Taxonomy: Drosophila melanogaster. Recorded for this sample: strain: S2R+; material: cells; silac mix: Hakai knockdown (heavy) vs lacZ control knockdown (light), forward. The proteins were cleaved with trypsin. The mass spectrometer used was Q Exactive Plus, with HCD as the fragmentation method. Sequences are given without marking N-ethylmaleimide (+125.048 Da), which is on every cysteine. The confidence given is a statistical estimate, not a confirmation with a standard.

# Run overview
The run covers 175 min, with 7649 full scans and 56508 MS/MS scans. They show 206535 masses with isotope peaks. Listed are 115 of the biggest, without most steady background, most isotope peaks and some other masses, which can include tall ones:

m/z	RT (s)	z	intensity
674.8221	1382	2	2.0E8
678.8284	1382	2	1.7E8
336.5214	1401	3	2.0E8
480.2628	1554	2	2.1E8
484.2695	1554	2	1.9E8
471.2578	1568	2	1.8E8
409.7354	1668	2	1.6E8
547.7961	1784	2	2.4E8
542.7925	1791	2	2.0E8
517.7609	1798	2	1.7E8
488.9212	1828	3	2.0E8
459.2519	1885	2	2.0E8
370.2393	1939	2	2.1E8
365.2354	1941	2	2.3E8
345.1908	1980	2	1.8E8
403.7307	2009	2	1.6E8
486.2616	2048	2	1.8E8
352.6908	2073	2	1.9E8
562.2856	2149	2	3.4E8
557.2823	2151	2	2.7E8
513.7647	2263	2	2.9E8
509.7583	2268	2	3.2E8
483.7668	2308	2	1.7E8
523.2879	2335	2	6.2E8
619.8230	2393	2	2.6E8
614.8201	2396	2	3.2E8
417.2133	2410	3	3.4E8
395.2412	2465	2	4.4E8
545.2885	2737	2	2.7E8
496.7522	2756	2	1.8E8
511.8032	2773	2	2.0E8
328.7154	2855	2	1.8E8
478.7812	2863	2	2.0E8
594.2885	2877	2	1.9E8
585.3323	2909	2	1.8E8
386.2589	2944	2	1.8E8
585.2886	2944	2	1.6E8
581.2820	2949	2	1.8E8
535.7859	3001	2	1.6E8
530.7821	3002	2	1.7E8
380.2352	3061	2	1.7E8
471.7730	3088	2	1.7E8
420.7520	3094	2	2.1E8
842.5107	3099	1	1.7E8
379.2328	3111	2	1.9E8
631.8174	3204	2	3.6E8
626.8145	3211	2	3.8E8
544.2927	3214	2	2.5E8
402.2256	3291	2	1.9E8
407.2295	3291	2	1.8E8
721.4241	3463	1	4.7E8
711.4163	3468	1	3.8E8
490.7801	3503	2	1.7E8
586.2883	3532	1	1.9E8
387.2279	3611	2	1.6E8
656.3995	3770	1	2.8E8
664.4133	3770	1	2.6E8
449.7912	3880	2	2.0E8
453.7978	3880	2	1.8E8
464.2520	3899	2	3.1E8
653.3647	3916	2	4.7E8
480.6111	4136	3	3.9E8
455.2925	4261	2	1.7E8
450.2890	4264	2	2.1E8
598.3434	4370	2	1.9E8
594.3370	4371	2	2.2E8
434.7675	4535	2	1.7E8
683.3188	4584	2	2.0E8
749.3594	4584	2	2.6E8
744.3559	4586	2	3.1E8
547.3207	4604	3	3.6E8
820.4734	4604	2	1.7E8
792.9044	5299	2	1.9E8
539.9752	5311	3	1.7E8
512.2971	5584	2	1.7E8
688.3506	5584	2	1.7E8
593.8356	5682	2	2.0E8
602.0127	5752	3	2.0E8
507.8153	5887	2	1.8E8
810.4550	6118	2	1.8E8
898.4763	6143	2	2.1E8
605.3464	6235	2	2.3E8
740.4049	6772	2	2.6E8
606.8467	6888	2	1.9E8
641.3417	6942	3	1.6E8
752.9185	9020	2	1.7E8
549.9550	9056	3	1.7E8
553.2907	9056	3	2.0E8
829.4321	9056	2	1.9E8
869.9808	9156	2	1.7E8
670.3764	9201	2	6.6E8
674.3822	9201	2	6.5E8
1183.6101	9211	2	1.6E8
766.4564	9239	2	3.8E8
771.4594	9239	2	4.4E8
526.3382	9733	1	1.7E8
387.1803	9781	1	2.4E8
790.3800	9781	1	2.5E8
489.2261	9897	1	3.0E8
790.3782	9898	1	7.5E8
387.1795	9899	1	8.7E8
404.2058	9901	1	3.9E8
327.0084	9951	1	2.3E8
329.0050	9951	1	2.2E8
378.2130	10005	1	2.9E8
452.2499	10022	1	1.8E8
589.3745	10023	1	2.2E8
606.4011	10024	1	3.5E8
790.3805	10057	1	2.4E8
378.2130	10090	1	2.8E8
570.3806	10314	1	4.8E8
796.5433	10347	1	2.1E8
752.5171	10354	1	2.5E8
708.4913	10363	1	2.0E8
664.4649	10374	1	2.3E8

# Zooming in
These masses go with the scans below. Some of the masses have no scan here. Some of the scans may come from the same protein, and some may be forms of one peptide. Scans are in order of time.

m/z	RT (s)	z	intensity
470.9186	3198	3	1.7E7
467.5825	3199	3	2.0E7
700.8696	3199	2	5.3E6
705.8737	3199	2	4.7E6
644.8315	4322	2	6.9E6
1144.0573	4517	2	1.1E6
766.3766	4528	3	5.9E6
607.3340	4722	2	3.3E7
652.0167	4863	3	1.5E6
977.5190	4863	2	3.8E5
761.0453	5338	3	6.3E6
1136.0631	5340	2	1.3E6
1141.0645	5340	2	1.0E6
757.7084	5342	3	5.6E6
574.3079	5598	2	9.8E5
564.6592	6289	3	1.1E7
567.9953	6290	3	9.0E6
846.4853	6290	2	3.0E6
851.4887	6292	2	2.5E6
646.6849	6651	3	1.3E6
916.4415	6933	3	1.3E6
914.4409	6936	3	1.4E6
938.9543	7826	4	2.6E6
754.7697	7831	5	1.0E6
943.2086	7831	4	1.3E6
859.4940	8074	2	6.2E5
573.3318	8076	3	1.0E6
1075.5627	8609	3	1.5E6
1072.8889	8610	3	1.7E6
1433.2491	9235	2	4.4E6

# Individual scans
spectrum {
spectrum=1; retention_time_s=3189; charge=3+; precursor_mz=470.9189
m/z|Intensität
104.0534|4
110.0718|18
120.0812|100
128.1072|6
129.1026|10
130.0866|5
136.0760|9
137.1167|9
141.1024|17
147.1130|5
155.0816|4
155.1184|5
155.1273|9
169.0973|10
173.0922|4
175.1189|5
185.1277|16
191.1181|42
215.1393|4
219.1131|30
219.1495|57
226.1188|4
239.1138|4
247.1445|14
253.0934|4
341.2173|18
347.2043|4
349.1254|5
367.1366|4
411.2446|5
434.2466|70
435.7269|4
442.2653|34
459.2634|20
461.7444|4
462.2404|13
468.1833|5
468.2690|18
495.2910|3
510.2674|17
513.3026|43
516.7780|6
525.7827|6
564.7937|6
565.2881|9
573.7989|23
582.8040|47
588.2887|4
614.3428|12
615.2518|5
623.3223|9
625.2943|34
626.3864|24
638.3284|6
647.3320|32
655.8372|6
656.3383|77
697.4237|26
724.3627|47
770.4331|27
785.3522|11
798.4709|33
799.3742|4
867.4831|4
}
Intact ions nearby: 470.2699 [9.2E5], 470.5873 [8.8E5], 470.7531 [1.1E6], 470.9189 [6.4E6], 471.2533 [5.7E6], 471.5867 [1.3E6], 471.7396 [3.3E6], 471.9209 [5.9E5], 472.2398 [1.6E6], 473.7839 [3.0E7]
Peaks accounted for:
- H immonium, 110.0718
- F immonium, 120.0812
- int TA-H2O, 155.0816
- int TA, 173.0922
- y1, 185.1277
- a2, 219.1495
- int HT, 239.1138
- b2, 247.1445
- int DH, 253.0934
- y3, 341.2173
- int NDH, 367.1366
- y4, 442.2653
- y9-H2O++, 459.2634
- int NDHT, 468.1833
- y9++, 468.2690
- y5-H2O, 495.2910
- y5, 513.3026
- y10-H2O++, 516.7780
- y10++, 525.7827
- y11-H2O++, 573.7989
- y11++, 582.8040
- y6, 626.3864
- y12-H2O++, 647.3320
- y12++, 656.3383
- y7, 697.4237
- b7, 785.3522
- y8, 798.4709
Suggested sequence: VFNDHTALATGVR(+10.01)
Assignment confidence: very high
Source protein: Pre-mRNA-processing factor 19 (Prp19, Q7KLW9)

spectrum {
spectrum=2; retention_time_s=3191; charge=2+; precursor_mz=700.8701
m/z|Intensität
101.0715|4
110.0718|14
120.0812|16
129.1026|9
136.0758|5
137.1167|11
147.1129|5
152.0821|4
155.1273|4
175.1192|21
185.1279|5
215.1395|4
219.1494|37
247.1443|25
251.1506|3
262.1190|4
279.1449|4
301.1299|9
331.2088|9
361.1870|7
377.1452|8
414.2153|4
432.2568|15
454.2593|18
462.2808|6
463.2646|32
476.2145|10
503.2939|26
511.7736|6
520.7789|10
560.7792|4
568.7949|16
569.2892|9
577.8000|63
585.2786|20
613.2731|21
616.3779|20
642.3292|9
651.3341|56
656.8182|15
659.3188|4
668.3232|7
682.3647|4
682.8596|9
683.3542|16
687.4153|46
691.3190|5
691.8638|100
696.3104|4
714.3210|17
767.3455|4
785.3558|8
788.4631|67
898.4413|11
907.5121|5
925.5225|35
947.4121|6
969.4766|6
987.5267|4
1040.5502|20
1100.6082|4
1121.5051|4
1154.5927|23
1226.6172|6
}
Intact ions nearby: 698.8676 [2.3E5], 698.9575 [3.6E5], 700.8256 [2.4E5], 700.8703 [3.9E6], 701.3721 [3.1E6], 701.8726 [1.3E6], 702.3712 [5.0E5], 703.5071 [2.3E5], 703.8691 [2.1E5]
Relative to scan 1, this peptide measures about 10.01 Da lighter. The peaks in common include scan 1's b2 and b7. Moved by the same mass: that scan's y1 to 175.1192, y3 to 331.2088, y4 to 432.2568, y5 to 503.2939, y6 to 616.3779.
Peaks accounted for:
- H immonium, 110.0718
- F immonium, 120.0812
- y1, 175.1192
- int AL, 185.1279
- a2, 219.1494
- b2, 247.1443
- int FN, 262.1190
- y3, 331.2088
- b3, 361.1870
- int FND, 377.1452
- y4, 432.2568
- y9-H2O++, 454.2593
- y9++, 463.2646
- b4, 476.2145
- y5, 503.2939
- y10-H2O++, 511.7736
- y10++, 520.7789
- y11-H2O++, 568.7949
- y11-NH3++, 569.2892
- y11++, 577.8000
- a5, 585.2786
- b5, 613.2731
- y6, 616.3779
- y12-H2O++, 642.3292
- y12++, 651.3341
- y7, 687.4153
- precursor-H2O++, 691.8638
- b6-H2O, 696.3104
- b6, 714.3210
- b7-H2O, 767.3455
- b7, 785.3558
- y8, 788.4631
- b8, 898.4413
- y9-H2O, 907.5121
- y9, 925.5225
- b9, 969.4766
- y10, 1040.5502
- y11, 1154.5927
- b12, 1226.6172
Suggested sequence: VFNDHTALATGVR
Assignment confidence: very high
Source protein: Pre-mRNA-processing factor 19 (Prp19, Q7KLW9)

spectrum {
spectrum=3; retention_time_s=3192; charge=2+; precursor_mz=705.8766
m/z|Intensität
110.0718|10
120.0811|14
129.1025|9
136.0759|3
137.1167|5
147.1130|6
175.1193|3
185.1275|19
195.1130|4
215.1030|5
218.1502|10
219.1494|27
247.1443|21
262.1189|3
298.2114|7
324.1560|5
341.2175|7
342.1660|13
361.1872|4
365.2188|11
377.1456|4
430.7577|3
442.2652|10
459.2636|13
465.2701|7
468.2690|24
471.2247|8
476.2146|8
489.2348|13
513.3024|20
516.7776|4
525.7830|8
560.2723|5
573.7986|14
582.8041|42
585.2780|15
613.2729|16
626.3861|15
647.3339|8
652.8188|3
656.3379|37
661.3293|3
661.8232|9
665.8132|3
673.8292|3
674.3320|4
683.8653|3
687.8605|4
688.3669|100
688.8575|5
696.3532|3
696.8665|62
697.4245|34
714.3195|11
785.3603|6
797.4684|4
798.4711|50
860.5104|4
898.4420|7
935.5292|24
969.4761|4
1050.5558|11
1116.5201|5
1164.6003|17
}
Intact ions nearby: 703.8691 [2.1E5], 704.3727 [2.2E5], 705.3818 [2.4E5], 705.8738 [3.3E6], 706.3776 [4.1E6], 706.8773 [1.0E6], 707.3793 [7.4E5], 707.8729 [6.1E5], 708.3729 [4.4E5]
Same neutral mass as scan 1, at another charge and at about the same time. The peaks in common include that scan's y5, y6, y7, y8, y9++, y10++, y11++ and y12++.
Peaks accounted for:
- H immonium, 110.0718
- F immonium, 120.0811
- y1, 185.1275
- a2, 219.1494
- b2, 247.1443
- int FN, 262.1189
- y3, 341.2175
- b3, 361.1872
- int FND, 377.1456
- y4, 442.2652
- y9-H2O++, 459.2636
- y9++, 468.2690
- b4, 476.2146
- y5, 513.3024
- y10-H2O++, 516.7776
- y10++, 525.7830
- y11-H2O++, 573.7986
- y11++, 582.8041
- a5, 585.2780
- b5, 613.2729
- y6, 626.3861
- y12-H2O++, 647.3339
- y12++, 656.3379
- precursor-H2O++, 696.8665
- y7, 697.4245
- b6, 714.3195
- b7, 785.3603
- y8, 798.4711
- b8, 898.4420
- y9, 935.5292
- b9, 969.4761
- y10, 1050.5558
- y11, 1164.6003
Suggested sequence: VFNDHTALATGVR(+10.01)
Assignment confidence: very high
Source protein: Pre-mRNA-processing factor 19 (Prp19, Q7KLW9)

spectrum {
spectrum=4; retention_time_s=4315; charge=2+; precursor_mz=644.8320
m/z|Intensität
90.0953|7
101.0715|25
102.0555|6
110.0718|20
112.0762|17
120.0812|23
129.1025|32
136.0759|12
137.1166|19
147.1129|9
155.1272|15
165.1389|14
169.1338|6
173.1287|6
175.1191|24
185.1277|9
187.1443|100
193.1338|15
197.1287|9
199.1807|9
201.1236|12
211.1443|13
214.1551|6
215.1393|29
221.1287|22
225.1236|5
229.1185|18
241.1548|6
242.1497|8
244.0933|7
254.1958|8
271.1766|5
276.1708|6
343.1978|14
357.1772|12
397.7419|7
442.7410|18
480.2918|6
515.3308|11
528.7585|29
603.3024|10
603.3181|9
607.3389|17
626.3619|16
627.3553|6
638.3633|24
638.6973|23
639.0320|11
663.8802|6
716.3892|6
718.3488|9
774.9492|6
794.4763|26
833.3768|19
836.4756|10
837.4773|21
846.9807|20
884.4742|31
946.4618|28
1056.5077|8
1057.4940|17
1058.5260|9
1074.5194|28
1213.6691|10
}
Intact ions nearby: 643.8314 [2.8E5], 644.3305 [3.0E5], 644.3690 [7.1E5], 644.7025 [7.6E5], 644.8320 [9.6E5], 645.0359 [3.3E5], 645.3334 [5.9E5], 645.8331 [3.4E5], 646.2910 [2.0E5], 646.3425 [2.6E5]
Peaks accounted for:
- Q immonium, 101.0715
- E immonium, 102.0555
- Y immonium, 136.0759
- y1-H2O, 137.1166
- y1, 155.1272
- a2, 187.1443
- b2-H2O, 197.1287
- b2, 215.1393
- y2, 254.1958
- b3, 343.1978
- int QLD, 357.1772
- y9-H2O++, 528.7585
- y5, 603.3181
- y6, 718.3488
- y7, 833.3768
- y8, 946.4618
- y9-H2O, 1056.5077
- y9-NH3, 1057.4940
- y9, 1074.5194
Suggested sequence: TIQLDDGYEVK(+8.01)
Assignment confidence: very high
Source protein: Pre-mRNA-processing factor 19 (Prp19, Q7KLW9)

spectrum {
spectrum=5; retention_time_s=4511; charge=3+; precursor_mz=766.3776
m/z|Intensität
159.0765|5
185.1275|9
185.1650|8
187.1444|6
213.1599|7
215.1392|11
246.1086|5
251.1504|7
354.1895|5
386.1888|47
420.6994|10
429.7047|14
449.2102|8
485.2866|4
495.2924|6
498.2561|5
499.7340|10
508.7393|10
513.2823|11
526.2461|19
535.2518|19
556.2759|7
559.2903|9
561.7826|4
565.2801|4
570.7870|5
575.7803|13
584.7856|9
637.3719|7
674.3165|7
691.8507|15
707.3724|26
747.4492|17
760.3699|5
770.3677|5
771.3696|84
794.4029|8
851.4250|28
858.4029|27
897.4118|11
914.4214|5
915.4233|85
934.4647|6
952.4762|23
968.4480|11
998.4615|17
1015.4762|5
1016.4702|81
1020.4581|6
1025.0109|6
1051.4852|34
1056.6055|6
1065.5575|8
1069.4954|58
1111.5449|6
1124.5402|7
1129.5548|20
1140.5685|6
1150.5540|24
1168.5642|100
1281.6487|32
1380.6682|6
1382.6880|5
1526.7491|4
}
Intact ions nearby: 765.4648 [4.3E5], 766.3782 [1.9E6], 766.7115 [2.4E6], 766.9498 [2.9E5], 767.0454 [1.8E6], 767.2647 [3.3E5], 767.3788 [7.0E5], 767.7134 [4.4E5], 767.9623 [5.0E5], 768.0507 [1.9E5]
Peaks accounted for:
- int TG, 159.0765
- y1, 185.1275
- a2, 185.1650
- int IT-CO, 187.1444
- b2, 213.1599
- int IT, 215.1392
- int TGS, 246.1086
- y6-CH4SO++, 354.1895
- y6++, 386.1888
- y7-H2O++, 420.6994
- y7++, 429.7047
- y8-H2O++, 449.2102
- a4, 485.2866
- y4-CH4SO, 495.2924
- y9-H2O++, 499.7340
- y9++, 508.7393
- b4, 513.2823
- b9-H2O++, 526.2461
- b9++, 535.2518
- y10-H2O++, 556.2759
- y4, 559.2903
- y10++, 565.2801
- b10-H2O++, 575.7803
- b10++, 584.7856
- y5, 674.3165
- b12++, 691.8507
- y6-CH4SO, 707.3724
- precursor-H2O+++, 760.3699
- y6, 771.3696
- y7-CH4SO, 794.4029
- y8-CH4SO, 851.4250
- y7, 858.4029
- y8-H2O, 897.4118
- y8, 915.4233
- y9-CH4SO, 952.4762
- b8, 968.4480
- y9-H2O, 998.4615
- y9, 1016.4702
- b9-H2O, 1051.4852
- y10-CH4SO, 1065.5575
- b9, 1069.4954
- y10-H2O, 1111.5449
- y10, 1129.5548
- a10, 1140.5685
- b10-H2O, 1150.5540
- b10, 1168.5642
- b11, 1281.6487
- b12, 1382.6880
- b14, 1526.7491
Suggested sequence: VIYHPNEDTVITGSPDM(+15.99)NIR(+10.01)
Assignment confidence: very high
Source protein: Pre-mRNA-processing factor 19 (Prp19, Q7KLW9)

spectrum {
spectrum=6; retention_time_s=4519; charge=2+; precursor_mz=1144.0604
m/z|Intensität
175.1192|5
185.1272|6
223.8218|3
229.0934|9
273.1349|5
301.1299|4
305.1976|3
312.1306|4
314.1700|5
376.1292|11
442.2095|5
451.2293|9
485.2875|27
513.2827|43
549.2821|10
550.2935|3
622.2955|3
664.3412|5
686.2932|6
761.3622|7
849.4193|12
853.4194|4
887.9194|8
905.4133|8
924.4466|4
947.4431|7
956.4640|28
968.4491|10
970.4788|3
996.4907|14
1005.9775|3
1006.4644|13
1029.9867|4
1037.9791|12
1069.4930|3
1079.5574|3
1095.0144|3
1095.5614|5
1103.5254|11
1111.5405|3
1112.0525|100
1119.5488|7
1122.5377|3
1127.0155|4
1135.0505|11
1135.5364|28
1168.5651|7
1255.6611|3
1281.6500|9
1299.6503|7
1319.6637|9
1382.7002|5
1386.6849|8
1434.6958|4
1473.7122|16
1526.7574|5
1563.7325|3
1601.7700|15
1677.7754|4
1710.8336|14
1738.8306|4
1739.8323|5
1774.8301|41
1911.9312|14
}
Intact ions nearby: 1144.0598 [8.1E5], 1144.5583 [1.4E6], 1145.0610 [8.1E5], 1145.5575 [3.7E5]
Against scan 5, this peptide measures about 10.00 Da lighter. Shared peaks include scan 5's b4, b8, b9, b10, b11, b12 and b14. Shifted by that mass: scan 5's y1 to 175.1192, y4 to 549.2821, y6 to 761.3622, y8 to 905.4133, y9 to 1006.4644.
Peaks accounted for:
- y1, 175.1192
- int YH-CO, 273.1349
- int YH, 301.1299
- a4, 485.2875
- b4, 513.2827
- y4, 549.2821
- y6, 761.3622
- b7, 853.4194
- y16++, 887.9194
- y8, 905.4133
- y17-H2O++, 947.4431
- b8, 968.4491
- y18-CH4SO++, 1005.9775
- y9, 1006.4644
- y18++, 1037.9791
- b9, 1069.4930
- precursor-CH4SO++, 1112.0525
- y10, 1119.5488
- precursor-H2O++, 1135.0505
- precursor-NH3++, 1135.5364
- b10, 1168.5651
- y12-CH4SO, 1255.6611
- b11, 1281.6500
- y12, 1319.6637
- b12, 1382.7002
- y13, 1434.6958
- b14, 1526.7574
- y14, 1563.7325
- y15, 1677.7754
- a16, 1710.8336
- b16, 1738.8306
- b16 isotope, 1739.8323
- y16, 1774.8301
Suggested sequence: VIYHPNEDTVITGSPDM(+15.99)NIR
Assignment confidence: very high
Source protein: Pre-mRNA-processing factor 19 (Prp19, Q7KLW9)

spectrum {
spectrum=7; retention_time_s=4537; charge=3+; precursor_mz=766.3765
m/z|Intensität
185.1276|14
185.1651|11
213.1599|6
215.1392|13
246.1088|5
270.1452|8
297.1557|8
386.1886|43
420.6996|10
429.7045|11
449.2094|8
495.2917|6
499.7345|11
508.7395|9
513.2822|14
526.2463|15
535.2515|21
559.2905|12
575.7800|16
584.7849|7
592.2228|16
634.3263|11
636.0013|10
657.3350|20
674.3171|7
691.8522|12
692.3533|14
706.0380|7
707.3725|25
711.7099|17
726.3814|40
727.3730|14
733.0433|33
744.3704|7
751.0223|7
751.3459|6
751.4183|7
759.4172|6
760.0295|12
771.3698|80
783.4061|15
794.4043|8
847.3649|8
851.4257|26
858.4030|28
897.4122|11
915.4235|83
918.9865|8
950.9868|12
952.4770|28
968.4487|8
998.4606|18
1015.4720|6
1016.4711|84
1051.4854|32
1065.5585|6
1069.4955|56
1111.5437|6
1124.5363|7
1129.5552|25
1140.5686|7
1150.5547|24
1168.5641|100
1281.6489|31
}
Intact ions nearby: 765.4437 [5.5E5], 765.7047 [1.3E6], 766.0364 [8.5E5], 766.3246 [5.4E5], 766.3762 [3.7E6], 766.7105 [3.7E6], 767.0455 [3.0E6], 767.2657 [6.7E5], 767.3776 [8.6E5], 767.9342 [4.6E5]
The same precursor as scan 5 and at about the same time. Shared peaks include that scan's y6, y6++, y7, y7++, y8, y9, y9++ and y10.
Peaks accounted for:
- y1, 185.1276
- a2, 185.1651
- b2, 213.1599
- int IT, 215.1392
- int TGS, 246.1088
- y6++, 386.1886
- y7-H2O++, 420.6996
- y7++, 429.7045
- y8-H2O++, 449.2094
- y4-CH4SO, 495.2917
- y9-H2O++, 499.7345
- y9++, 508.7395
- b4, 513.2822
- b9-H2O++, 526.2463
- b9++, 535.2515
- y4, 559.2905
- b10-H2O++, 575.7800
- b10++, 584.7849
- y5, 674.3171
- b12++, 691.8522
- b12++ isotope, 692.3533
- y6-CH4SO, 707.3725
- y6, 771.3698
- y7-CH4SO, 794.4043
- y8-CH4SO, 851.4257
- y7, 858.4030
- y8-H2O, 897.4122
- y8, 915.4235
- y9-CH4SO, 952.4770
- b8, 968.4487
- y9-H2O, 998.4606
- y9, 1016.4711
- b9-H2O, 1051.4854
- y10-CH4SO, 1065.5585
- b9, 1069.4955
- y10-H2O, 1111.5437
- y10, 1129.5552
- a10, 1140.5686
- b10-H2O, 1150.5547
- b10, 1168.5641
- b11, 1281.6489
Suggested sequence: VIYHPNEDTVITGSPDM(+15.99)NIR(+10.01)
Assignment confidence: very high
Source protein: Pre-mRNA-processing factor 19 (Prp19, Q7KLW9)

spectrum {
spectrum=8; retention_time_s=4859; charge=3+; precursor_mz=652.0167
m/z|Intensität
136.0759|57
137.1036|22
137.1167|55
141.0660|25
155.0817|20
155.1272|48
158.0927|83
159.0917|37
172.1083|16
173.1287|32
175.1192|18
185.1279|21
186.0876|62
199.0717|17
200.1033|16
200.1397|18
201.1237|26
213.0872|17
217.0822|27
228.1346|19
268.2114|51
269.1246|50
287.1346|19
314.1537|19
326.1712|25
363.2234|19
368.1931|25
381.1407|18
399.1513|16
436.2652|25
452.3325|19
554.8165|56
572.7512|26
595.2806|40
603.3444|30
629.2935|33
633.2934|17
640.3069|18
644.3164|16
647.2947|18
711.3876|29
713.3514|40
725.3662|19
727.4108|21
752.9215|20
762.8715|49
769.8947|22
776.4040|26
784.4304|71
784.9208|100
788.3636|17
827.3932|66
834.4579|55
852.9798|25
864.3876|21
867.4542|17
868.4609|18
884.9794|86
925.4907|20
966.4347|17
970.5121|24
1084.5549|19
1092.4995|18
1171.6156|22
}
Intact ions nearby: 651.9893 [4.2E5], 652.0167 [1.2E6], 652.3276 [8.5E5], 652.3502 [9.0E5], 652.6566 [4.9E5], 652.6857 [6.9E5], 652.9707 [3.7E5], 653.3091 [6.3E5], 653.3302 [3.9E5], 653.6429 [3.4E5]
Peaks accounted for:
- y1-H2O, 137.1167
- y1, 155.1272
- a2, 158.0927
- b2, 186.0876
- y2, 268.2114
- b3-H2O, 269.1246
- b3, 287.1346
- b4-H2O, 368.1931
- y4, 452.3325
- y12++, 711.3876
- y13-CH4SO++, 752.9215
- y13-NH3++, 776.4040
- y13++, 784.9208
- y14++, 834.4579
- y15-CH4SO++, 852.9798
- y15++, 884.9794
- y10, 1171.6156
Suggested sequence: NATVFNK(+8.01)DTEQM(+15.99)VAILK(+8.01)
Assignment confidence: very high
Source protein: Pre-mRNA-processing factor 19 (Prp19, Q7KLW9)

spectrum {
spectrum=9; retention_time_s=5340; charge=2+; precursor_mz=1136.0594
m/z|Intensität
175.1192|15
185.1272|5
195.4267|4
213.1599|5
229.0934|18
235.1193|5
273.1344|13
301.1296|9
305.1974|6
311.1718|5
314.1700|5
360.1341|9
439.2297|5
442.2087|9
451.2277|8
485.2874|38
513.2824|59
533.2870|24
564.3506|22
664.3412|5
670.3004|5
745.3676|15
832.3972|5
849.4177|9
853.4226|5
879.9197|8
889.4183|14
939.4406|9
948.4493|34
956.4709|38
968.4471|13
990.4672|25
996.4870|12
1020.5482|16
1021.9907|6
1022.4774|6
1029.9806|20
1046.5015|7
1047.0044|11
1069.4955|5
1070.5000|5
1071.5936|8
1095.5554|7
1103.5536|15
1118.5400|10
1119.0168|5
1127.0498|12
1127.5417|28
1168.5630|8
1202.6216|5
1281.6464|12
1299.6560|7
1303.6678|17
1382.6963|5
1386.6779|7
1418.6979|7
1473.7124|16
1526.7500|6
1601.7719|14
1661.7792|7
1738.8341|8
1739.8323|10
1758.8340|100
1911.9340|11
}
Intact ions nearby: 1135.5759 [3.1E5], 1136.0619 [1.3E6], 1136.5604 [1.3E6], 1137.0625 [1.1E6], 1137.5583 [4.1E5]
Compared with scan 6, the neutral mass is about 16.00 Da lighter. The peaks in common include scan 6's b8, b9, b10, b11, b12, b14, b16 and y1. Shifted by that mass: scan 6's y4 to 533.2870, y6 to 745.3676, y8 to 889.4183, y9 to 990.4672, y10 to 1103.5536.
Peaks accounted for:
- y1, 175.1192
- b2, 213.1599
- int HP, 235.1193
- int YH-CO, 273.1344
- int YH, 301.1296
- a4, 485.2874
- b4, 513.2824
- y4, 533.2870
- y6, 745.3676
- y7, 832.3972
- b7, 853.4226
- y16++, 879.9197
- y8, 889.4183
- y17-H2O++, 939.4406
- y17++, 948.4493
- b8, 968.4471
- y9, 990.4672
- y18++, 1029.9806
- b9, 1069.4955
- b9 isotope, 1070.5000
- y10, 1103.5536
- precursor-H2O++, 1127.0498
- precursor-NH3++, 1127.5417
- b10, 1168.5630
- y11, 1202.6216
- b11, 1281.6464
- y12, 1303.6678
- b12, 1382.6963
- y13, 1418.6979
- b14, 1526.7500
- y15, 1661.7792
- b16, 1738.8341
- b16 isotope, 1739.8323
- y16, 1758.8340
Suggested sequence: VIYHPNEDTVITGSPDMNIR
Assignment confidence: very high
Source protein: Pre-mRNA-processing factor 19 (Prp19, Q7KLW9)

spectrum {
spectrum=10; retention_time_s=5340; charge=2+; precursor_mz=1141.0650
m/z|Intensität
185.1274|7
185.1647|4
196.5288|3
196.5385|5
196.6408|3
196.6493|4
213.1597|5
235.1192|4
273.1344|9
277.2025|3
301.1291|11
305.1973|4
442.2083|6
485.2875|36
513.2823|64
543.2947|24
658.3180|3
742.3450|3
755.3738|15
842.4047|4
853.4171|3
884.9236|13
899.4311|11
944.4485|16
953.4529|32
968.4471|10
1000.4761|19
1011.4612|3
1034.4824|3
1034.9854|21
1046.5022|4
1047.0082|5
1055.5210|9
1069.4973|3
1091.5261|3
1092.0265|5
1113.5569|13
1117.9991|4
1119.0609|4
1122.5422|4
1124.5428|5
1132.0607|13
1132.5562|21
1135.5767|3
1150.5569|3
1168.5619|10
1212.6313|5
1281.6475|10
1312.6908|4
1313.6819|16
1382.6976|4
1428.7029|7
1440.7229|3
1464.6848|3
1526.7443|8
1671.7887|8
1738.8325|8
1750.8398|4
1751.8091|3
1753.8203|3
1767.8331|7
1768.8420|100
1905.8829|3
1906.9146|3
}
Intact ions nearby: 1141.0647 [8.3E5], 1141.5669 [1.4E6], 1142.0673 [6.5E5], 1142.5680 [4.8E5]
Against scan 9, the neutral mass is about 10.01 Da heavier. The peaks in common include scan 9's b7, b8, b9, b10, b11, b12, b14 and b16. Shifted by that mass: that scan's y1 to 185.1274, y4 to 543.2947, y6 to 755.3738, y7 to 842.4047, y8 to 899.4311.
Peaks accounted for:
- y1, 185.1274
- a2, 185.1647
- b2, 213.1597
- int HP, 235.1192
- int YH-CO, 273.1344
- int YH, 301.1291
- a4, 485.2875
- b4, 513.2823
- y4, 543.2947
- y5, 658.3180
- y6, 755.3738
- y7, 842.4047
- b7, 853.4171
- y16++, 884.9236
- y8, 899.4311
- y17-H2O++, 944.4485
- y17++, 953.4529
- b8, 968.4471
- y9, 1000.4761
- y18++, 1034.9854
- b9, 1069.4973
- y19++, 1091.5261
- y19++ isotope, 1092.0265
- y10, 1113.5569
- precursor-H2O++, 1132.0607
- precursor-NH3++, 1132.5562
- b10-H2O, 1150.5569
- b10, 1168.5619
- y11, 1212.6313
- b11, 1281.6475
- y12, 1313.6819
- b12, 1382.6976
- y13, 1428.7029
- b14, 1526.7443
- y15, 1671.7887
- b16, 1738.8325
- y16-H2O, 1750.8398
- y16-NH3, 1751.8091
- y16, 1768.8420
Suggested sequence: VIYHPNEDTVITGSPDMNIR(+10.01)
Assignment confidence: very high
Source protein: Pre-mRNA-processing factor 19 (Prp19, Q7KLW9)

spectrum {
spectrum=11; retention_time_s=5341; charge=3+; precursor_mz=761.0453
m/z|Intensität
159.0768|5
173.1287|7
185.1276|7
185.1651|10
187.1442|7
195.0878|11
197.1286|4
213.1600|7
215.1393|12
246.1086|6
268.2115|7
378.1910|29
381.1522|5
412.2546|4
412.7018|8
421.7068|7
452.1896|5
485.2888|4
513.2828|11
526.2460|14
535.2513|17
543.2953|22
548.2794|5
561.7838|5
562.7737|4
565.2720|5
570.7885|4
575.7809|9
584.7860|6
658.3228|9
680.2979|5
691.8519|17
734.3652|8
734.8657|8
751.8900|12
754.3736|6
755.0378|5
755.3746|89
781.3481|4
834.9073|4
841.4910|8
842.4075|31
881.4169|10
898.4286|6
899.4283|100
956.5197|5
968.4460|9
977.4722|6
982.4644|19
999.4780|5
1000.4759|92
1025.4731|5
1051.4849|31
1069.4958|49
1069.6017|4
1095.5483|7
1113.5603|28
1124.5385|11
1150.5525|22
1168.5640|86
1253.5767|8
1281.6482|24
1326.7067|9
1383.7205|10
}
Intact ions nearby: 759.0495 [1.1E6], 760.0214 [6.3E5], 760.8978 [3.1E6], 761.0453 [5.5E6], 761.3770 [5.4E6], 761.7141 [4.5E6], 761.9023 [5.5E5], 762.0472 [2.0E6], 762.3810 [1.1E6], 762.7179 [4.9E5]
The same neutral mass as scan 10, at another charge and at about the same time. Shared peaks include scan 10's y1, y4, y5, y6, y7, y8, y9 and y10.
Peaks accounted for:
- int TG, 159.0768
- y1, 185.1276
- a2, 185.1651
- int IT-CO, 187.1442
- int IT-H2O, 197.1286
- b2, 213.1600
- int IT, 215.1393
- int TGS, 246.1086
- y6++, 378.1910
- y3, 412.2546
- y7-H2O++, 412.7018
- y7++, 421.7068
- a4, 485.2888
- b4, 513.2828
- b9-H2O++, 526.2460
- b9++, 535.2513
- y4, 543.2953
- y10-H2O++, 548.2794
- b10-H2O++, 575.7809
- b10++, 584.7860
- y5, 658.3228
- b12++, 691.8519
- precursor-H2O+++, 755.0378
- y6, 755.3746
- y7, 842.4075
- y8-H2O, 881.4169
- y8, 899.4283
- b8, 968.4460
- y9-H2O, 982.4644
- y9, 1000.4759
- b9-H2O, 1051.4849
- b9, 1069.4958
- y10-H2O, 1095.5483
- y10, 1113.5603
- b10-H2O, 1150.5525
- b10, 1168.5640
- b11, 1281.6482
Suggested sequence: VIYHPNEDTVITGSPDMNIR(+10.01)
Assignment confidence: very high
Source protein: Pre-mRNA-processing factor 19 (Prp19, Q7KLW9)

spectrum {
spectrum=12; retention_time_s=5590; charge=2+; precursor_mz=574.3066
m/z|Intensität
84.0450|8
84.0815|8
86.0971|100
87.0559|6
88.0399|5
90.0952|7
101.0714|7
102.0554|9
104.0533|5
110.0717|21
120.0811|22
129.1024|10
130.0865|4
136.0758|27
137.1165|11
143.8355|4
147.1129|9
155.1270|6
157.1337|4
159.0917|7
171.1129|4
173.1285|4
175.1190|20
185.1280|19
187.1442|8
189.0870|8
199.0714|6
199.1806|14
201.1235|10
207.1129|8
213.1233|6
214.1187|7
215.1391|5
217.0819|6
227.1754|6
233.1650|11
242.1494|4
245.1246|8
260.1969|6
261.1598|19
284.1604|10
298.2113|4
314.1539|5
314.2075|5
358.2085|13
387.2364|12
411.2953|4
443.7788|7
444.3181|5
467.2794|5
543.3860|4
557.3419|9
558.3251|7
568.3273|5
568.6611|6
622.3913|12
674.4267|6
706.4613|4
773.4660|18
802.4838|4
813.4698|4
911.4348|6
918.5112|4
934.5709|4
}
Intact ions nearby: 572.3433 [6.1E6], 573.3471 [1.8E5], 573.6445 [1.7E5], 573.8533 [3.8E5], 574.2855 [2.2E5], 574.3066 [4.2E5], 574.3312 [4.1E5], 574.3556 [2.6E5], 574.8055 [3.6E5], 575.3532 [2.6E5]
Peaks accounted for:
- E-H2O immonium, 84.0450
- K-NH3 immonium, 84.0815
- L/I immonium, 86.0971
- a1, 88.0399
- Q immonium, 101.0714
- E immonium, 102.0554
- M immonium, 104.0533
- y1-H2O, 129.1024
- y1-NH3, 130.0865
- y1, 147.1129
- a2, 189.0870
- b2-H2O, 199.0714
- b2, 217.0819
- y2, 260.1969
- int AIL, 298.2113
- y4, 444.3181
- y5, 543.3860
- y6, 674.4267
- y7, 802.4838
Suggested sequence: DTEQMVAILK
Assignment confidence: very high
Source protein: Pre-mRNA-processing factor 19 (Prp19, Q7KLW9)

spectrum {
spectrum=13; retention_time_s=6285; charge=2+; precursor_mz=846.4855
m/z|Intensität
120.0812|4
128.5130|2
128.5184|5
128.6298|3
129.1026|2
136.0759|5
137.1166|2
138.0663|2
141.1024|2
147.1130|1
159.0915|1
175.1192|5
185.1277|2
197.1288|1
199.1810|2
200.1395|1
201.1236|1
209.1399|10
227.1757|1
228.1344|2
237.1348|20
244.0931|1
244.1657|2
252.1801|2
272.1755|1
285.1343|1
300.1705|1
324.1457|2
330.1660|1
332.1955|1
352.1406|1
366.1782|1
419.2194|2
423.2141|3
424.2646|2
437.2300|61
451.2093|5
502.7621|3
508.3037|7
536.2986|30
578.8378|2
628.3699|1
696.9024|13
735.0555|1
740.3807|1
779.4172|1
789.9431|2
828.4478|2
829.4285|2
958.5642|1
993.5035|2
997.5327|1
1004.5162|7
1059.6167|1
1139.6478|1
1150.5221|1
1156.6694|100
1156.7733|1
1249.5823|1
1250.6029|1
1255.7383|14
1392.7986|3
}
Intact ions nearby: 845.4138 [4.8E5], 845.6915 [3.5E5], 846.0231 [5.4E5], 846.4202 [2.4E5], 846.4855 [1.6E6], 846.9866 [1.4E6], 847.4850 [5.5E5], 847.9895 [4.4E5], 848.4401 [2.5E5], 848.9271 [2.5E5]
Peaks accounted for:
- W immonium, 159.0915
- y1, 175.1192
- int VP, 197.1288
- int LL-CO, 199.1810
- int HV-CO, 209.1399
- int LL, 227.1757
- int HV, 237.1348
- a2, 272.1755
- b2, 300.1705
- int WH, 324.1457
- b3-H2O, 419.2194
- int WHV, 423.2141
- b3, 437.2300
- a4, 508.3037
- b4, 536.2986
- y10++, 578.8378
- y11++, 628.3699
- y12++, 696.9024
- y13++, 789.9431
- y8, 958.5642
- y9, 1059.6167
- y10-NH3, 1139.6478
- y10, 1156.6694
- y11, 1255.7383
- y12, 1392.7986
Suggested sequence: IWHVPTSQTQLLLR
Assignment confidence: very high
Source protein: Pre-mRNA-processing factor 19 (Prp19, Q7KLW9)

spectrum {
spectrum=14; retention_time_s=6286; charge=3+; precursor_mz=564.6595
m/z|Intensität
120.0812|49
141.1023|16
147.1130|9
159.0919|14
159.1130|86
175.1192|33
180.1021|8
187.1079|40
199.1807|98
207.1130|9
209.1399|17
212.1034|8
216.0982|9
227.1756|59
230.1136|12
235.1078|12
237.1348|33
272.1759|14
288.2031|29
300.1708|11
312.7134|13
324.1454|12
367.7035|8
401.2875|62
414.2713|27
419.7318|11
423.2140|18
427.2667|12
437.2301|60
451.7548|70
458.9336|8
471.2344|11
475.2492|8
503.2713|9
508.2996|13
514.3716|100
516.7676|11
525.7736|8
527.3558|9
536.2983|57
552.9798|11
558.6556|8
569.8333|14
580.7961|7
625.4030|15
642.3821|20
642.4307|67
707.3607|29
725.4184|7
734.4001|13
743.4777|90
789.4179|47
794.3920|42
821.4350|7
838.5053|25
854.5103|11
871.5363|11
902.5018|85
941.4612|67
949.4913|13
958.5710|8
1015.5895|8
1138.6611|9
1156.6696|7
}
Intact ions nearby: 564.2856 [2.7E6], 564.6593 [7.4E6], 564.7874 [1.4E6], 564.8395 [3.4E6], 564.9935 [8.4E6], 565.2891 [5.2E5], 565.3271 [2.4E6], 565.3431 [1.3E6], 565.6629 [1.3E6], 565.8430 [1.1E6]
The same neutral mass as scan 13, in a different charge state and at about the same time. Recurring here: that scan's b2, b3, b4, y1, y8 and y10.
Peaks accounted for:
- W immonium, 159.0919
- y1, 175.1192
- int LL-CO, 199.1807
- int HV-CO, 209.1399
- int QT-H2O, 212.1034
- int SQ, 216.0982
- int LL, 227.1756
- int QT, 230.1136
- int HV, 237.1348
- a2, 272.1759
- y2, 288.2031
- b2, 300.1708
- int WH, 324.1454
- b6++, 367.7035
- y3, 401.2875
- int WHV, 423.2140
- y7-H2O++, 427.2667
- b3, 437.2301
- b8++, 475.2492
- y4, 514.3716
- b9-H2O++, 516.7676
- b9++, 525.7736
- b4, 536.2983
- precursor-H2O+++, 558.6556
- y10-H2O++, 569.8333
- b10-H2O++, 580.7961
- y5-NH3, 625.4030
- y5, 642.4307
- b6, 734.4001
- y6, 743.4777
- b7, 821.4350
- y7-NH3, 854.5103
- y7, 871.5363
- b8, 949.4913
- y8, 958.5710
- y10-H2O, 1138.6611
- y10, 1156.6696
Suggested sequence: IWHVPTSQTQLLLR
Assignment confidence: very high
Source protein: Pre-mRNA-processing factor 19 (Prp19, Q7KLW9)

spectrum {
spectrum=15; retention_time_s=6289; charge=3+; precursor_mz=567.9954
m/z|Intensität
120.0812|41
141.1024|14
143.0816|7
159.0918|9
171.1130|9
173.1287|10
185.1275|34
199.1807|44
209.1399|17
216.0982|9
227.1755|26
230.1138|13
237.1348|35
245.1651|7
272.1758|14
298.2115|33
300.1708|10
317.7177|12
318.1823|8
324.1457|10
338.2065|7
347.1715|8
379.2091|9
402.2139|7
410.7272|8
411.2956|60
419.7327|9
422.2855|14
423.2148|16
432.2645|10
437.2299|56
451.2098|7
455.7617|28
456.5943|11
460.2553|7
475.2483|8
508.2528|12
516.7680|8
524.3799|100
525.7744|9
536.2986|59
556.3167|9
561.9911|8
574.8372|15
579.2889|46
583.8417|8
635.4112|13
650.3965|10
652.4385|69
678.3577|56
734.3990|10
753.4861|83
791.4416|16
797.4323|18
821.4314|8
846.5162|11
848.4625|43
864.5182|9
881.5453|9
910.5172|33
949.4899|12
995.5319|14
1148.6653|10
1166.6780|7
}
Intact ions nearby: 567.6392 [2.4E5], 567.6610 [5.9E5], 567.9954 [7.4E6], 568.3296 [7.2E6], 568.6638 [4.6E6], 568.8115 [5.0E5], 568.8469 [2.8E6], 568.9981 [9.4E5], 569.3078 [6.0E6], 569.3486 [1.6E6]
Against scan 14, this peptide measures about 10.01 Da heavier. Shared peaks include that scan's b2, b3, b4, b6, b7, b8, b8++ and b9++. Shifted by that mass: scan 14's y1 to 185.1275, y2 to 298.2115, y3 to 411.2956, y4 to 524.3799, y5 to 652.4385.
Peaks accounted for:
- W immonium, 159.0918
- y1, 185.1275
- int LL-CO, 199.1807
- int HV-CO, 209.1399
- int SQ, 216.0982
- int LL, 227.1755
- int QT, 230.1138
- int HV, 237.1348
- a2, 272.1758
- y2, 298.2115
- b2, 300.1708
- int WH, 324.1457
- b7-H2O++, 402.2139
- y3, 411.2956
- int WHV, 423.2148
- b3, 437.2299
- b8++, 475.2483
- b9-H2O++, 516.7680
- y4, 524.3799
- b9++, 525.7744
- b4, 536.2986
- precursor-H2O+++, 561.9911
- y10-H2O++, 574.8372
- y10++, 583.8417
- y5-NH3, 635.4112
- y5, 652.4385
- b6, 734.3990
- y6, 753.4861
- b7, 821.4314
- y7-NH3, 864.5182
- y7, 881.5453
- b8, 949.4899
- y10-H2O, 1148.6653
- y10, 1166.6780
Suggested sequence: IWHVPTSQTQLLLR(+10.01)
Assignment confidence: very high
Source protein: Pre-mRNA-processing factor 19 (Prp19, Q7KLW9)

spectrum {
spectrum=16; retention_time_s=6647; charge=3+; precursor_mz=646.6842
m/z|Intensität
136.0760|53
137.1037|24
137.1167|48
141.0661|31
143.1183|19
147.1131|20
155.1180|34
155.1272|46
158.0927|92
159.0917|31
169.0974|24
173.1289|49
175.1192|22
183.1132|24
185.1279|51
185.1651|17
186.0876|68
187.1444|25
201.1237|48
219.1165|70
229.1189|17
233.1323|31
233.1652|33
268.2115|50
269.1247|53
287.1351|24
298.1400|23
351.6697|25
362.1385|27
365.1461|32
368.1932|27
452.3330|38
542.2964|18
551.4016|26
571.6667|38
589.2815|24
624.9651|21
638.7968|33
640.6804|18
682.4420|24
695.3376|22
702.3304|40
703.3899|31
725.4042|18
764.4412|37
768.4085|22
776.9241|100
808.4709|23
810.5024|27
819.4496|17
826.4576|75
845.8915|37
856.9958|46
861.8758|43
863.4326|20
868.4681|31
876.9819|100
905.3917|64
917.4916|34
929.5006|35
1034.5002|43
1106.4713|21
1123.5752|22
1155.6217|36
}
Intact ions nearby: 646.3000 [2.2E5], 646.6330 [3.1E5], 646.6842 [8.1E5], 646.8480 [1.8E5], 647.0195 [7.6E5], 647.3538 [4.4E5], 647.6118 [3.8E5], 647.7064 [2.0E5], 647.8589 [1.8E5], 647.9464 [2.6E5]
Compared with scan 8, the neutral mass is about 16.00 Da lighter. Shared peaks include that scan's b2, b3, y1, y2 and y4. Shifted by that mass, divided by the ion's charge: that scan's y10 to 1155.6217, y12++ to 703.3899, y13++ to 776.9241, y14++ to 826.4576, y15++ to 876.9819.
Peaks accounted for:
- y1-H2O, 137.1167
- y1, 155.1272
- a2, 158.0927
- b2, 186.0876
- y2, 268.2115
- b3-H2O, 269.1247
- b3, 287.1351
- b4-H2O, 368.1932
- y4, 452.3330
- y5, 551.4016
- precursor-H2O+++, 640.6804
- y6, 682.4420
- y12++, 703.3899
- y13-NH3++, 768.4085
- y13++, 776.9241
- y7, 810.5024
- y14++, 826.4576
- y15-NH3++, 868.4681
- y15++, 876.9819
- y10, 1155.6217
Suggested sequence: NATVFNK(+8.01)DTEQMVAILK(+8.01)
Assignment confidence: very high
Source protein: Pre-mRNA-processing factor 19 (Prp19, Q7KLW9)

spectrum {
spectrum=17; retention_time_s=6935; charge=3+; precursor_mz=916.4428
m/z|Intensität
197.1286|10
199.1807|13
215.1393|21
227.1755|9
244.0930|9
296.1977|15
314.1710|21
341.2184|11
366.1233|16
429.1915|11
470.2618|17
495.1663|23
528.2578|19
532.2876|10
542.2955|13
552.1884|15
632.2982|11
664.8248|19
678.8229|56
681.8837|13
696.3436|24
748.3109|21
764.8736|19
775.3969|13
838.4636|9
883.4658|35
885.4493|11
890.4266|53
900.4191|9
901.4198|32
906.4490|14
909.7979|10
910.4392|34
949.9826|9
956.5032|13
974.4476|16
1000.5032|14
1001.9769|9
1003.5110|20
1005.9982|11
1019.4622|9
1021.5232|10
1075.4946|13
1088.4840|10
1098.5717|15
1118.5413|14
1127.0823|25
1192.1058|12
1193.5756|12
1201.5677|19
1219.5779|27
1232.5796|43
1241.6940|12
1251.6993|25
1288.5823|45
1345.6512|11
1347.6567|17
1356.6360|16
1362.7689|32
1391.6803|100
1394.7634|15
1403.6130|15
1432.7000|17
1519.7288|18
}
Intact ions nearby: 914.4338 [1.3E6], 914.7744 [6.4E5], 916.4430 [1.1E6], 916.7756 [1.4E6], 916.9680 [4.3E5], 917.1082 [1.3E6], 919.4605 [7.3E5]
Peaks accounted for:
- int PV, 197.1286
- int LL-CO, 199.1807
- int LL, 227.1755
- b2, 366.1233
- b3, 495.1663
- b4, 552.1884
- y6, 632.2982
- b12++, 678.8229
- y13++, 696.3436
- b6, 748.3109
- y14++, 764.8736
- precursor-H2O+++, 910.4392
- y18++, 949.9826
- y19++, 1000.5032
- b18++, 1001.9769
- y9-H2O, 1003.5110
- b9, 1019.4622
- y9, 1021.5232
- b10-H2O, 1088.4840
- y21++, 1098.5717
- y10-H2O, 1118.5413
- y22++, 1127.0823
- y11, 1193.5756
- b11-H2O, 1201.5677
- b11, 1219.5779
- b12, 1356.6360
- y13, 1391.6803
Suggested sequence: CHEGPVTGLSLHPTGDYLLSTSSDK(+8.01)
Assignment confidence: very high
Source protein: Pre-mRNA-processing factor 19 (Prp19, Q7KLW9)

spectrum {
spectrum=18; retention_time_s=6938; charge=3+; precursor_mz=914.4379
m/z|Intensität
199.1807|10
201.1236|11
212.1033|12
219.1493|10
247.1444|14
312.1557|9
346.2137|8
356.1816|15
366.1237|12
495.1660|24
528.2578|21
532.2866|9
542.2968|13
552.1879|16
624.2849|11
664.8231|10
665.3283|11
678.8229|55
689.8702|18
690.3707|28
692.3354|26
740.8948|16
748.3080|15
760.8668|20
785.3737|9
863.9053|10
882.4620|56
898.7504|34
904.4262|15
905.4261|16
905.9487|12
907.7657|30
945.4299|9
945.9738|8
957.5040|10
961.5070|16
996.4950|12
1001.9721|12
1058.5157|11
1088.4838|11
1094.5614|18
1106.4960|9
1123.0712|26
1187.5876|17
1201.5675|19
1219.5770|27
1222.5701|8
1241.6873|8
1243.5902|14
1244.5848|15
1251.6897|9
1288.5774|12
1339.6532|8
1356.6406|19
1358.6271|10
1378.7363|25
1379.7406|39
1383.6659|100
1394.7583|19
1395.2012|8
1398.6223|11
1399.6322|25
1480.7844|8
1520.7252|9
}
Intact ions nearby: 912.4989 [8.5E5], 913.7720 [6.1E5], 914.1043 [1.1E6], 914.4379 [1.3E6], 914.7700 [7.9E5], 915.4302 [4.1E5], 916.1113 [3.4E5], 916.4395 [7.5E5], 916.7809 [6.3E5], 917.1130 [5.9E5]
Peaks accounted for:
- int VT, 201.1236
- b2, 366.1237
- b3, 495.1660
- b4, 552.1879
- y6, 624.2849
- b12++, 678.8229
- y13++, 692.3354
- b6, 748.3080
- y14++, 760.8668
- b16++, 863.9053
- precursor-H2O+++, 907.7657
- b17++, 945.4299
- y18++, 945.9738
- y19++, 996.4950
- b18++, 1001.9721
- b19++, 1058.5157
- b10-H2O, 1088.4838
- y21++, 1094.5614
- b10, 1106.4960
- y22++, 1123.0712
- y23++, 1187.5876
- b11-H2O, 1201.5675
- b11, 1219.5770
- b12, 1356.6406
- y13, 1383.6659
- y14, 1520.7252
Suggested sequence: CHEGPVTGLSLHPTGDYLLSTSSDK with an M+2 precursor
Assignment confidence: very high
Source protein: Pre-mRNA-processing factor 19 (Prp19, Q7KLW9)

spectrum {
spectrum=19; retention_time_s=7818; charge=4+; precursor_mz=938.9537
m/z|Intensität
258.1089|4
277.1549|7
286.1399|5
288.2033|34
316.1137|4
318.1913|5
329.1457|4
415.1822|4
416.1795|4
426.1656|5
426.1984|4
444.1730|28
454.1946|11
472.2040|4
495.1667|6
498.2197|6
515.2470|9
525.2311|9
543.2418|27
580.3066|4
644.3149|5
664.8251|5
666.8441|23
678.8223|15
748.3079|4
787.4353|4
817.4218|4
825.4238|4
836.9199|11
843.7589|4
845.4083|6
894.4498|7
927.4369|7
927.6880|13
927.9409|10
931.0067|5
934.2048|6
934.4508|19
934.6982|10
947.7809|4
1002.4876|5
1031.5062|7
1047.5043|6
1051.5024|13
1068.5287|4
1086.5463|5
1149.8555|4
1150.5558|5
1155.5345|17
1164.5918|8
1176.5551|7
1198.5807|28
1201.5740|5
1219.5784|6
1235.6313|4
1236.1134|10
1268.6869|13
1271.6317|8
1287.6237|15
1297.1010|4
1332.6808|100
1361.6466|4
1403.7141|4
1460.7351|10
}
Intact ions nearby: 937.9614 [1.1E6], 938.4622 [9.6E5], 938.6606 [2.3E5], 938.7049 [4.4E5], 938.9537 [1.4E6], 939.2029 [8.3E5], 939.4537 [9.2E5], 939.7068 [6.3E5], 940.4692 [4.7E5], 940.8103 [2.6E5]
Peaks accounted for:
- y2, 288.2033
- b7-H2O++, 416.1795
- b3, 495.1667
- y9++, 580.3066
- b12++, 678.8223
- b6, 748.3079
- y7, 894.4498
- precursor-H2O++++, 934.2048
- precursor-NH3++++, 934.4508
- precursor-NH3++++ isotope, 934.6982
- y8, 1031.5062
- y30+++, 1086.5463
- b31+++, 1155.5345
- y21++, 1198.5807
- b11-H2O, 1201.5740
- b11, 1219.5784
- b24++, 1297.1010
Suggested sequence: CHEGPVTGLSLHPTGDYLLSTSSDKHWAFSDIR with an M+1 precursor
Assignment confidence: high
Source protein: Pre-mRNA-processing factor 19 (Prp19, Q7KLW9)

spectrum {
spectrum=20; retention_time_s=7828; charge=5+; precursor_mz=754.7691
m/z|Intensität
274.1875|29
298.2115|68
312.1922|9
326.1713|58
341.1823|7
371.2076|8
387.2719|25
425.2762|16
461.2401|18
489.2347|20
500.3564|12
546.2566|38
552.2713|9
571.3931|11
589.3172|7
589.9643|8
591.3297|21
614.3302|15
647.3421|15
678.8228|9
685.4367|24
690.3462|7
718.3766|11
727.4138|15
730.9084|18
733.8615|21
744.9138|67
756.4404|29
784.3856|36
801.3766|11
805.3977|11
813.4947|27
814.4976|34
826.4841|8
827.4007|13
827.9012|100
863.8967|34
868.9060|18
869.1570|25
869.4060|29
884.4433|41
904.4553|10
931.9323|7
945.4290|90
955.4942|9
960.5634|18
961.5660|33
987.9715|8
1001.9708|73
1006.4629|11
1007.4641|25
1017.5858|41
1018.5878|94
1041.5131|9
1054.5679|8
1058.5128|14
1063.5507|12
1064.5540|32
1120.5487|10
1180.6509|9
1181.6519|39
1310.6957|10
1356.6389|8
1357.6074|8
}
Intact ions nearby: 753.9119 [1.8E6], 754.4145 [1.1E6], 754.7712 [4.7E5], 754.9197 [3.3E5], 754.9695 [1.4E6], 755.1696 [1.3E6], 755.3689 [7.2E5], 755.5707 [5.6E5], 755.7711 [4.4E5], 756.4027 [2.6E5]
Relative to scan 17, this peptide measures about 1022.50 Da heavier. The peaks in common include that scan's b12, b12++ and b18++.
Peaks accounted for:
- y2, 298.2115
- y14+++, 552.2713
- y9++, 589.3172
- y15+++, 589.9643
- y5, 647.3421
- b12++, 678.8228
- y11++, 690.3462
- y6, 718.3766
- y12++, 733.8615
- y13++, 784.3856
- y21+++, 805.3977
- y14++, 827.9012
- b16++, 863.8967
- y15++, 884.4433
- y7, 904.4553
- b17++, 945.4290
- b18++, 1001.9708
- y8, 1041.5131
- b19++, 1058.5128
- b12, 1356.6389
Suggested sequence: CHEGPVTGLSLHPTGDYLLSTSSDK(+8.01)HWAFSDIR(+10.01)
Assignment confidence: high
Source protein: Pre-mRNA-processing factor 19 (Prp19, Q7KLW9)

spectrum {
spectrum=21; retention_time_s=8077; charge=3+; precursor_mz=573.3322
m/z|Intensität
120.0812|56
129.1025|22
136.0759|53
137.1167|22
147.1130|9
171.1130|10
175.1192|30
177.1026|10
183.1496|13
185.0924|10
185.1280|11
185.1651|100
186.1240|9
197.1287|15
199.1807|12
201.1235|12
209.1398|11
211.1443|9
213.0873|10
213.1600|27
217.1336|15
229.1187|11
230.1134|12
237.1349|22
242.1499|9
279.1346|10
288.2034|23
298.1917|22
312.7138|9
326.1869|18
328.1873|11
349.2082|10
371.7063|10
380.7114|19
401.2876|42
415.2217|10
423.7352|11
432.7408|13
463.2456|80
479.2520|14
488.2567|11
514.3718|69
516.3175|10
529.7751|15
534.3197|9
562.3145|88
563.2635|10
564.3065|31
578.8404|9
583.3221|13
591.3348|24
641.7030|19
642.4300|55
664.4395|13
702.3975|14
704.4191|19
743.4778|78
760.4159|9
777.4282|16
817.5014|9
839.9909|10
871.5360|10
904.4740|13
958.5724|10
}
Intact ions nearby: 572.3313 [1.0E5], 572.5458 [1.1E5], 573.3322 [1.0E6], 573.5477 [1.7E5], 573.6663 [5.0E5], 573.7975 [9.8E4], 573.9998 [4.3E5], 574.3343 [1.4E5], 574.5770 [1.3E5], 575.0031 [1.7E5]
Compared with scan 14, this peptide measures about 26.02 Da heavier. Recurring here: that scan's y1, y2, y3, y4, y5, y6, y7 and y8. Shifted by that mass, divided by the ion's charge: scan 14's b2 to 326.1869, b3 to 463.2456, b4 to 562.3145, b6 to 760.4159, b6++ to 380.7114.
Peaks accounted for:
- y1, 175.1192
- int VP, 197.1287
- int HV-CO, 209.1398
- int QT, 230.1134
- int HV, 237.1349
- int QL, 242.1499
- y2, 288.2034
- a2, 298.1917
- b2, 326.1869
- b6-H2O++, 371.7063
- b6++, 380.7114
- y3, 401.2876
- b7-H2O++, 415.2217
- b3, 463.2456
- b8-H2O++, 479.2520
- b8++, 488.2567
- y4, 514.3718
- b9-H2O++, 529.7751
- a4, 534.3197
- b4, 562.3145
- y10++, 578.8404
- y5, 642.4300
- y6, 743.4778
- b6, 760.4159
- y7, 871.5360
- y8, 958.5724
Suggested sequence: (+26.02)-IWHVPTSQTQLLLR
Assignment confidence: high
Source protein: Pre-mRNA-processing factor 19 (Prp19, Q7KLW9)

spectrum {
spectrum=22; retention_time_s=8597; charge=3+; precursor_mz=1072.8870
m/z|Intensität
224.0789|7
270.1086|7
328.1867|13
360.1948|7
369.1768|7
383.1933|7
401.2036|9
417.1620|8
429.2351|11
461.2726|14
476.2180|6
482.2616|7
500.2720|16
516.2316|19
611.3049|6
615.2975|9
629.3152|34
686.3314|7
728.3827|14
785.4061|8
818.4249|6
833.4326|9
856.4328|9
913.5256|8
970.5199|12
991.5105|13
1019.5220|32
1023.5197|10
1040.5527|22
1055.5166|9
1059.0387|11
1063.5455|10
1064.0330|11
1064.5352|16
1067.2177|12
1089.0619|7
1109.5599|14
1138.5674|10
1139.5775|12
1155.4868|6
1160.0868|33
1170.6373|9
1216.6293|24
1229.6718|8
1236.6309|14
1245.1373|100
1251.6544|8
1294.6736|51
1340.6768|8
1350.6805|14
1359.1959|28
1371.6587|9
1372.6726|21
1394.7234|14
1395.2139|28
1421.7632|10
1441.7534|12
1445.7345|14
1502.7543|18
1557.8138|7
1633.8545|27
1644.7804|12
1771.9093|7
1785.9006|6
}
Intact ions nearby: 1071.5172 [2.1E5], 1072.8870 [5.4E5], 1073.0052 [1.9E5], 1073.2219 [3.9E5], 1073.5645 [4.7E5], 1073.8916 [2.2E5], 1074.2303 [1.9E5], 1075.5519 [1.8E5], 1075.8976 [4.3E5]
Peaks accounted for:
- int PDG, 270.1086
- b3, 328.1867
- int PDGL, 383.1933
- int IDTA, 401.2036
- int DTAE, 417.1620
- b4, 429.2351
- y4, 461.2726
- b5-H2O, 482.2616
- b5, 500.2720
- b6-H2O, 611.3049
- b6, 629.3152
- b7, 728.3827
- b8, 785.4061
- y8, 833.4326
- y10, 991.5105
- y19++, 1023.5197
- y20++, 1059.0387
- precursor-NH3+++, 1067.2177
- y21++, 1109.5599
- y11, 1138.5674
- y11 isotope, 1139.5775
- y22++, 1160.0868
- y23++, 1216.6293
- y24-NH3++, 1236.6309
- y24++, 1245.1373
- y12, 1251.6544
- y25++, 1294.6736
- y26-NH3++, 1350.6805
- y26++, 1359.1959
- y27++, 1394.7234
- y27++ isotope, 1395.2139
- y14, 1421.7632
- y29++, 1502.7543
- y16, 1633.8545
Suggested sequence: VIDTAEVGLTTAQFHPDGLIFGTGTVDSQVK
Assignment confidence: very high
Source protein: Pre-mRNA-processing factor 19 (Prp19, Q7KLW9)

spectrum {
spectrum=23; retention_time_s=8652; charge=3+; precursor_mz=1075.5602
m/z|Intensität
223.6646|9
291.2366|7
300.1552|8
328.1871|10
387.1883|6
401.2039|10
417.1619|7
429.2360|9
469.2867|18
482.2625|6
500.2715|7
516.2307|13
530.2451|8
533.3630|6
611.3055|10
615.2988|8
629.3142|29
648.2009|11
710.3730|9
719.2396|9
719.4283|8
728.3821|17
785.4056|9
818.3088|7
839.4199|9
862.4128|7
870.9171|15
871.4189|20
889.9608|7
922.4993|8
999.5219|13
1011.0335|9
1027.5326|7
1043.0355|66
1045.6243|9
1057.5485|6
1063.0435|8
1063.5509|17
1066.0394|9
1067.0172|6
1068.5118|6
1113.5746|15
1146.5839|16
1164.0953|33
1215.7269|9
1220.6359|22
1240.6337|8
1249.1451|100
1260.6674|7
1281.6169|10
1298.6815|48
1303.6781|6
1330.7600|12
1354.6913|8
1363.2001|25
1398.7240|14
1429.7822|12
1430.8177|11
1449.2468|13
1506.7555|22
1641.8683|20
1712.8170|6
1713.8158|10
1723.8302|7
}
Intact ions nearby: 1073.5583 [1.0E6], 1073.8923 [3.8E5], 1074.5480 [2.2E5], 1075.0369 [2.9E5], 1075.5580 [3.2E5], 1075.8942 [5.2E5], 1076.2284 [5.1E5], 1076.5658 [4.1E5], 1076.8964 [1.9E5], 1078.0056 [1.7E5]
Relative to scan 22, the neutral mass is about 8.02 Da heavier. The peaks in common include that scan's b3, b4, b5, b6, b7 and b8. Shifted by that mass, divided by the ion's charge: that scan's y4 to 469.2867, y11 to 1146.5839, y14 to 1429.7822, y16 to 1641.8683, y19++ to 1027.5326.
Peaks accounted for:
- int AEV, 300.1552
- b3, 328.1871
- int IDTA, 401.2039
- int DTAE, 417.1619
- b4, 429.2360
- y4, 469.2867
- b5-H2O, 482.2625
- b5, 500.2715
- b6-H2O, 611.3055
- b6, 629.3142
- b7-H2O, 710.3730
- b7, 728.3821
- b8, 785.4056
- y17++, 889.9608
- y19++, 1027.5326
- y20++, 1063.0435
- y20++ isotope, 1063.5509
- b21++, 1113.5746
- y11, 1146.5839
- y22++, 1164.0953
- y23++, 1220.6359
- y24-NH3++, 1240.6337
- y24++, 1249.1451
- y25++, 1298.6815
- y26-NH3++, 1354.6913
- y26++, 1363.2001
- y27++, 1398.7240
- y14, 1429.7822
- y28++, 1449.2468
- y29++, 1506.7555
- y16, 1641.8683
Suggested sequence: VIDTAEVGLTTAQFHPDGLIFGTGTVDSQVK(+8.01)
Assignment confidence: very high
Source protein: Pre-mRNA-processing factor 19 (Prp19, Q7KLW9)

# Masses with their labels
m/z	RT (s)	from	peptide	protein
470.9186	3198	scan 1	VFNDHTALATGVR(+10.01)	Prp19
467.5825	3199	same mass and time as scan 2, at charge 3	VFNDHTALATGVR	Prp19
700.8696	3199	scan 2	VFNDHTALATGVR	Prp19
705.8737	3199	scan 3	VFNDHTALATGVR(+10.01)	Prp19
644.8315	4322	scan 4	TIQLDDGYEVK(+8.01)	Prp19
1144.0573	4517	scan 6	VIYHPNEDTVITGSPDM(+15.99)NIR	Prp19
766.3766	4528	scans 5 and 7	VIYHPNEDTVITGSPDM(+15.99)NIR(+10.01)	Prp19
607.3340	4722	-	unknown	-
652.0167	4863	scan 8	NATVFNK(+8.01)DTEQM(+15.99)VAILK(+8.01)	Prp19
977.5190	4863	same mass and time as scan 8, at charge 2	NATVFNK(+8.01)DTEQM(+15.99)VAILK(+8.01)	Prp19
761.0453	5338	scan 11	VIYHPNEDTVITGSPDMNIR(+10.01)	Prp19
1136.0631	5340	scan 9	VIYHPNEDTVITGSPDMNIR	Prp19
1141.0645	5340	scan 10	VIYHPNEDTVITGSPDMNIR(+10.01)	Prp19
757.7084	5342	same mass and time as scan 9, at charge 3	VIYHPNEDTVITGSPDMNIR	Prp19
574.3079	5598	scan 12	DTEQMVAILK	Prp19
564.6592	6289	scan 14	IWHVPTSQTQLLLR	Prp19
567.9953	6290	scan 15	IWHVPTSQTQLLLR(+10.01)	Prp19
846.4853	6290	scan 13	IWHVPTSQTQLLLR	Prp19
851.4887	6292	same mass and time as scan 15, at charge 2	IWHVPTSQTQLLLR(+10.01)	Prp19
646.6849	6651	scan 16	NATVFNK(+8.01)DTEQMVAILK(+8.01)	Prp19
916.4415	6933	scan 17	CHEGPVTGLSLHPTGDYLLSTSSDK(+8.01)	Prp19
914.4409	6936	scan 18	CHEGPVTGLSLHPTGDYLLSTSSDK with an M+2 precursor	Prp19
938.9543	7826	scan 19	CHEGPVTGLSLHPTGDYLLSTSSDKHWAFSDIR with an M+1 precursor	Prp19
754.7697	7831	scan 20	CHEGPVTGLSLHPTGDYLLSTSSDK(+8.01)HWAFSDIR(+10.01)	Prp19
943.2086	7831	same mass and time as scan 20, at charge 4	CHEGPVTGLSLHPTGDYLLSTSSDK(+8.01)HWAFSDIR(+10.01)	Prp19
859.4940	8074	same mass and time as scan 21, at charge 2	(+26.02)-IWHVPTSQTQLLLR	Prp19
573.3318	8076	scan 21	(+26.02)-IWHVPTSQTQLLLR	Prp19
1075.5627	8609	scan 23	VIDTAEVGLTTAQFHPDGLIFGTGTVDSQVK(+8.01)	Prp19
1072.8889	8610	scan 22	VIDTAEVGLTTAQFHPDGLIFGTGTVDSQVK	Prp19
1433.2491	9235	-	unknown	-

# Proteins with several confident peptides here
- Scans 1, 2, 3, 4, 5, 6, 7, 8, 9, 10, 11, 12, 13, 14, 15, 16, 17, 18, 19, 20, 21, 22 and 23: 9 peptides of Pre-mRNA-processing factor 19 (Prp19, Q7KLW9). These scans cover residues 246-262, 271-337, 345-375, 429-439 and 470-482 of its 505 residues.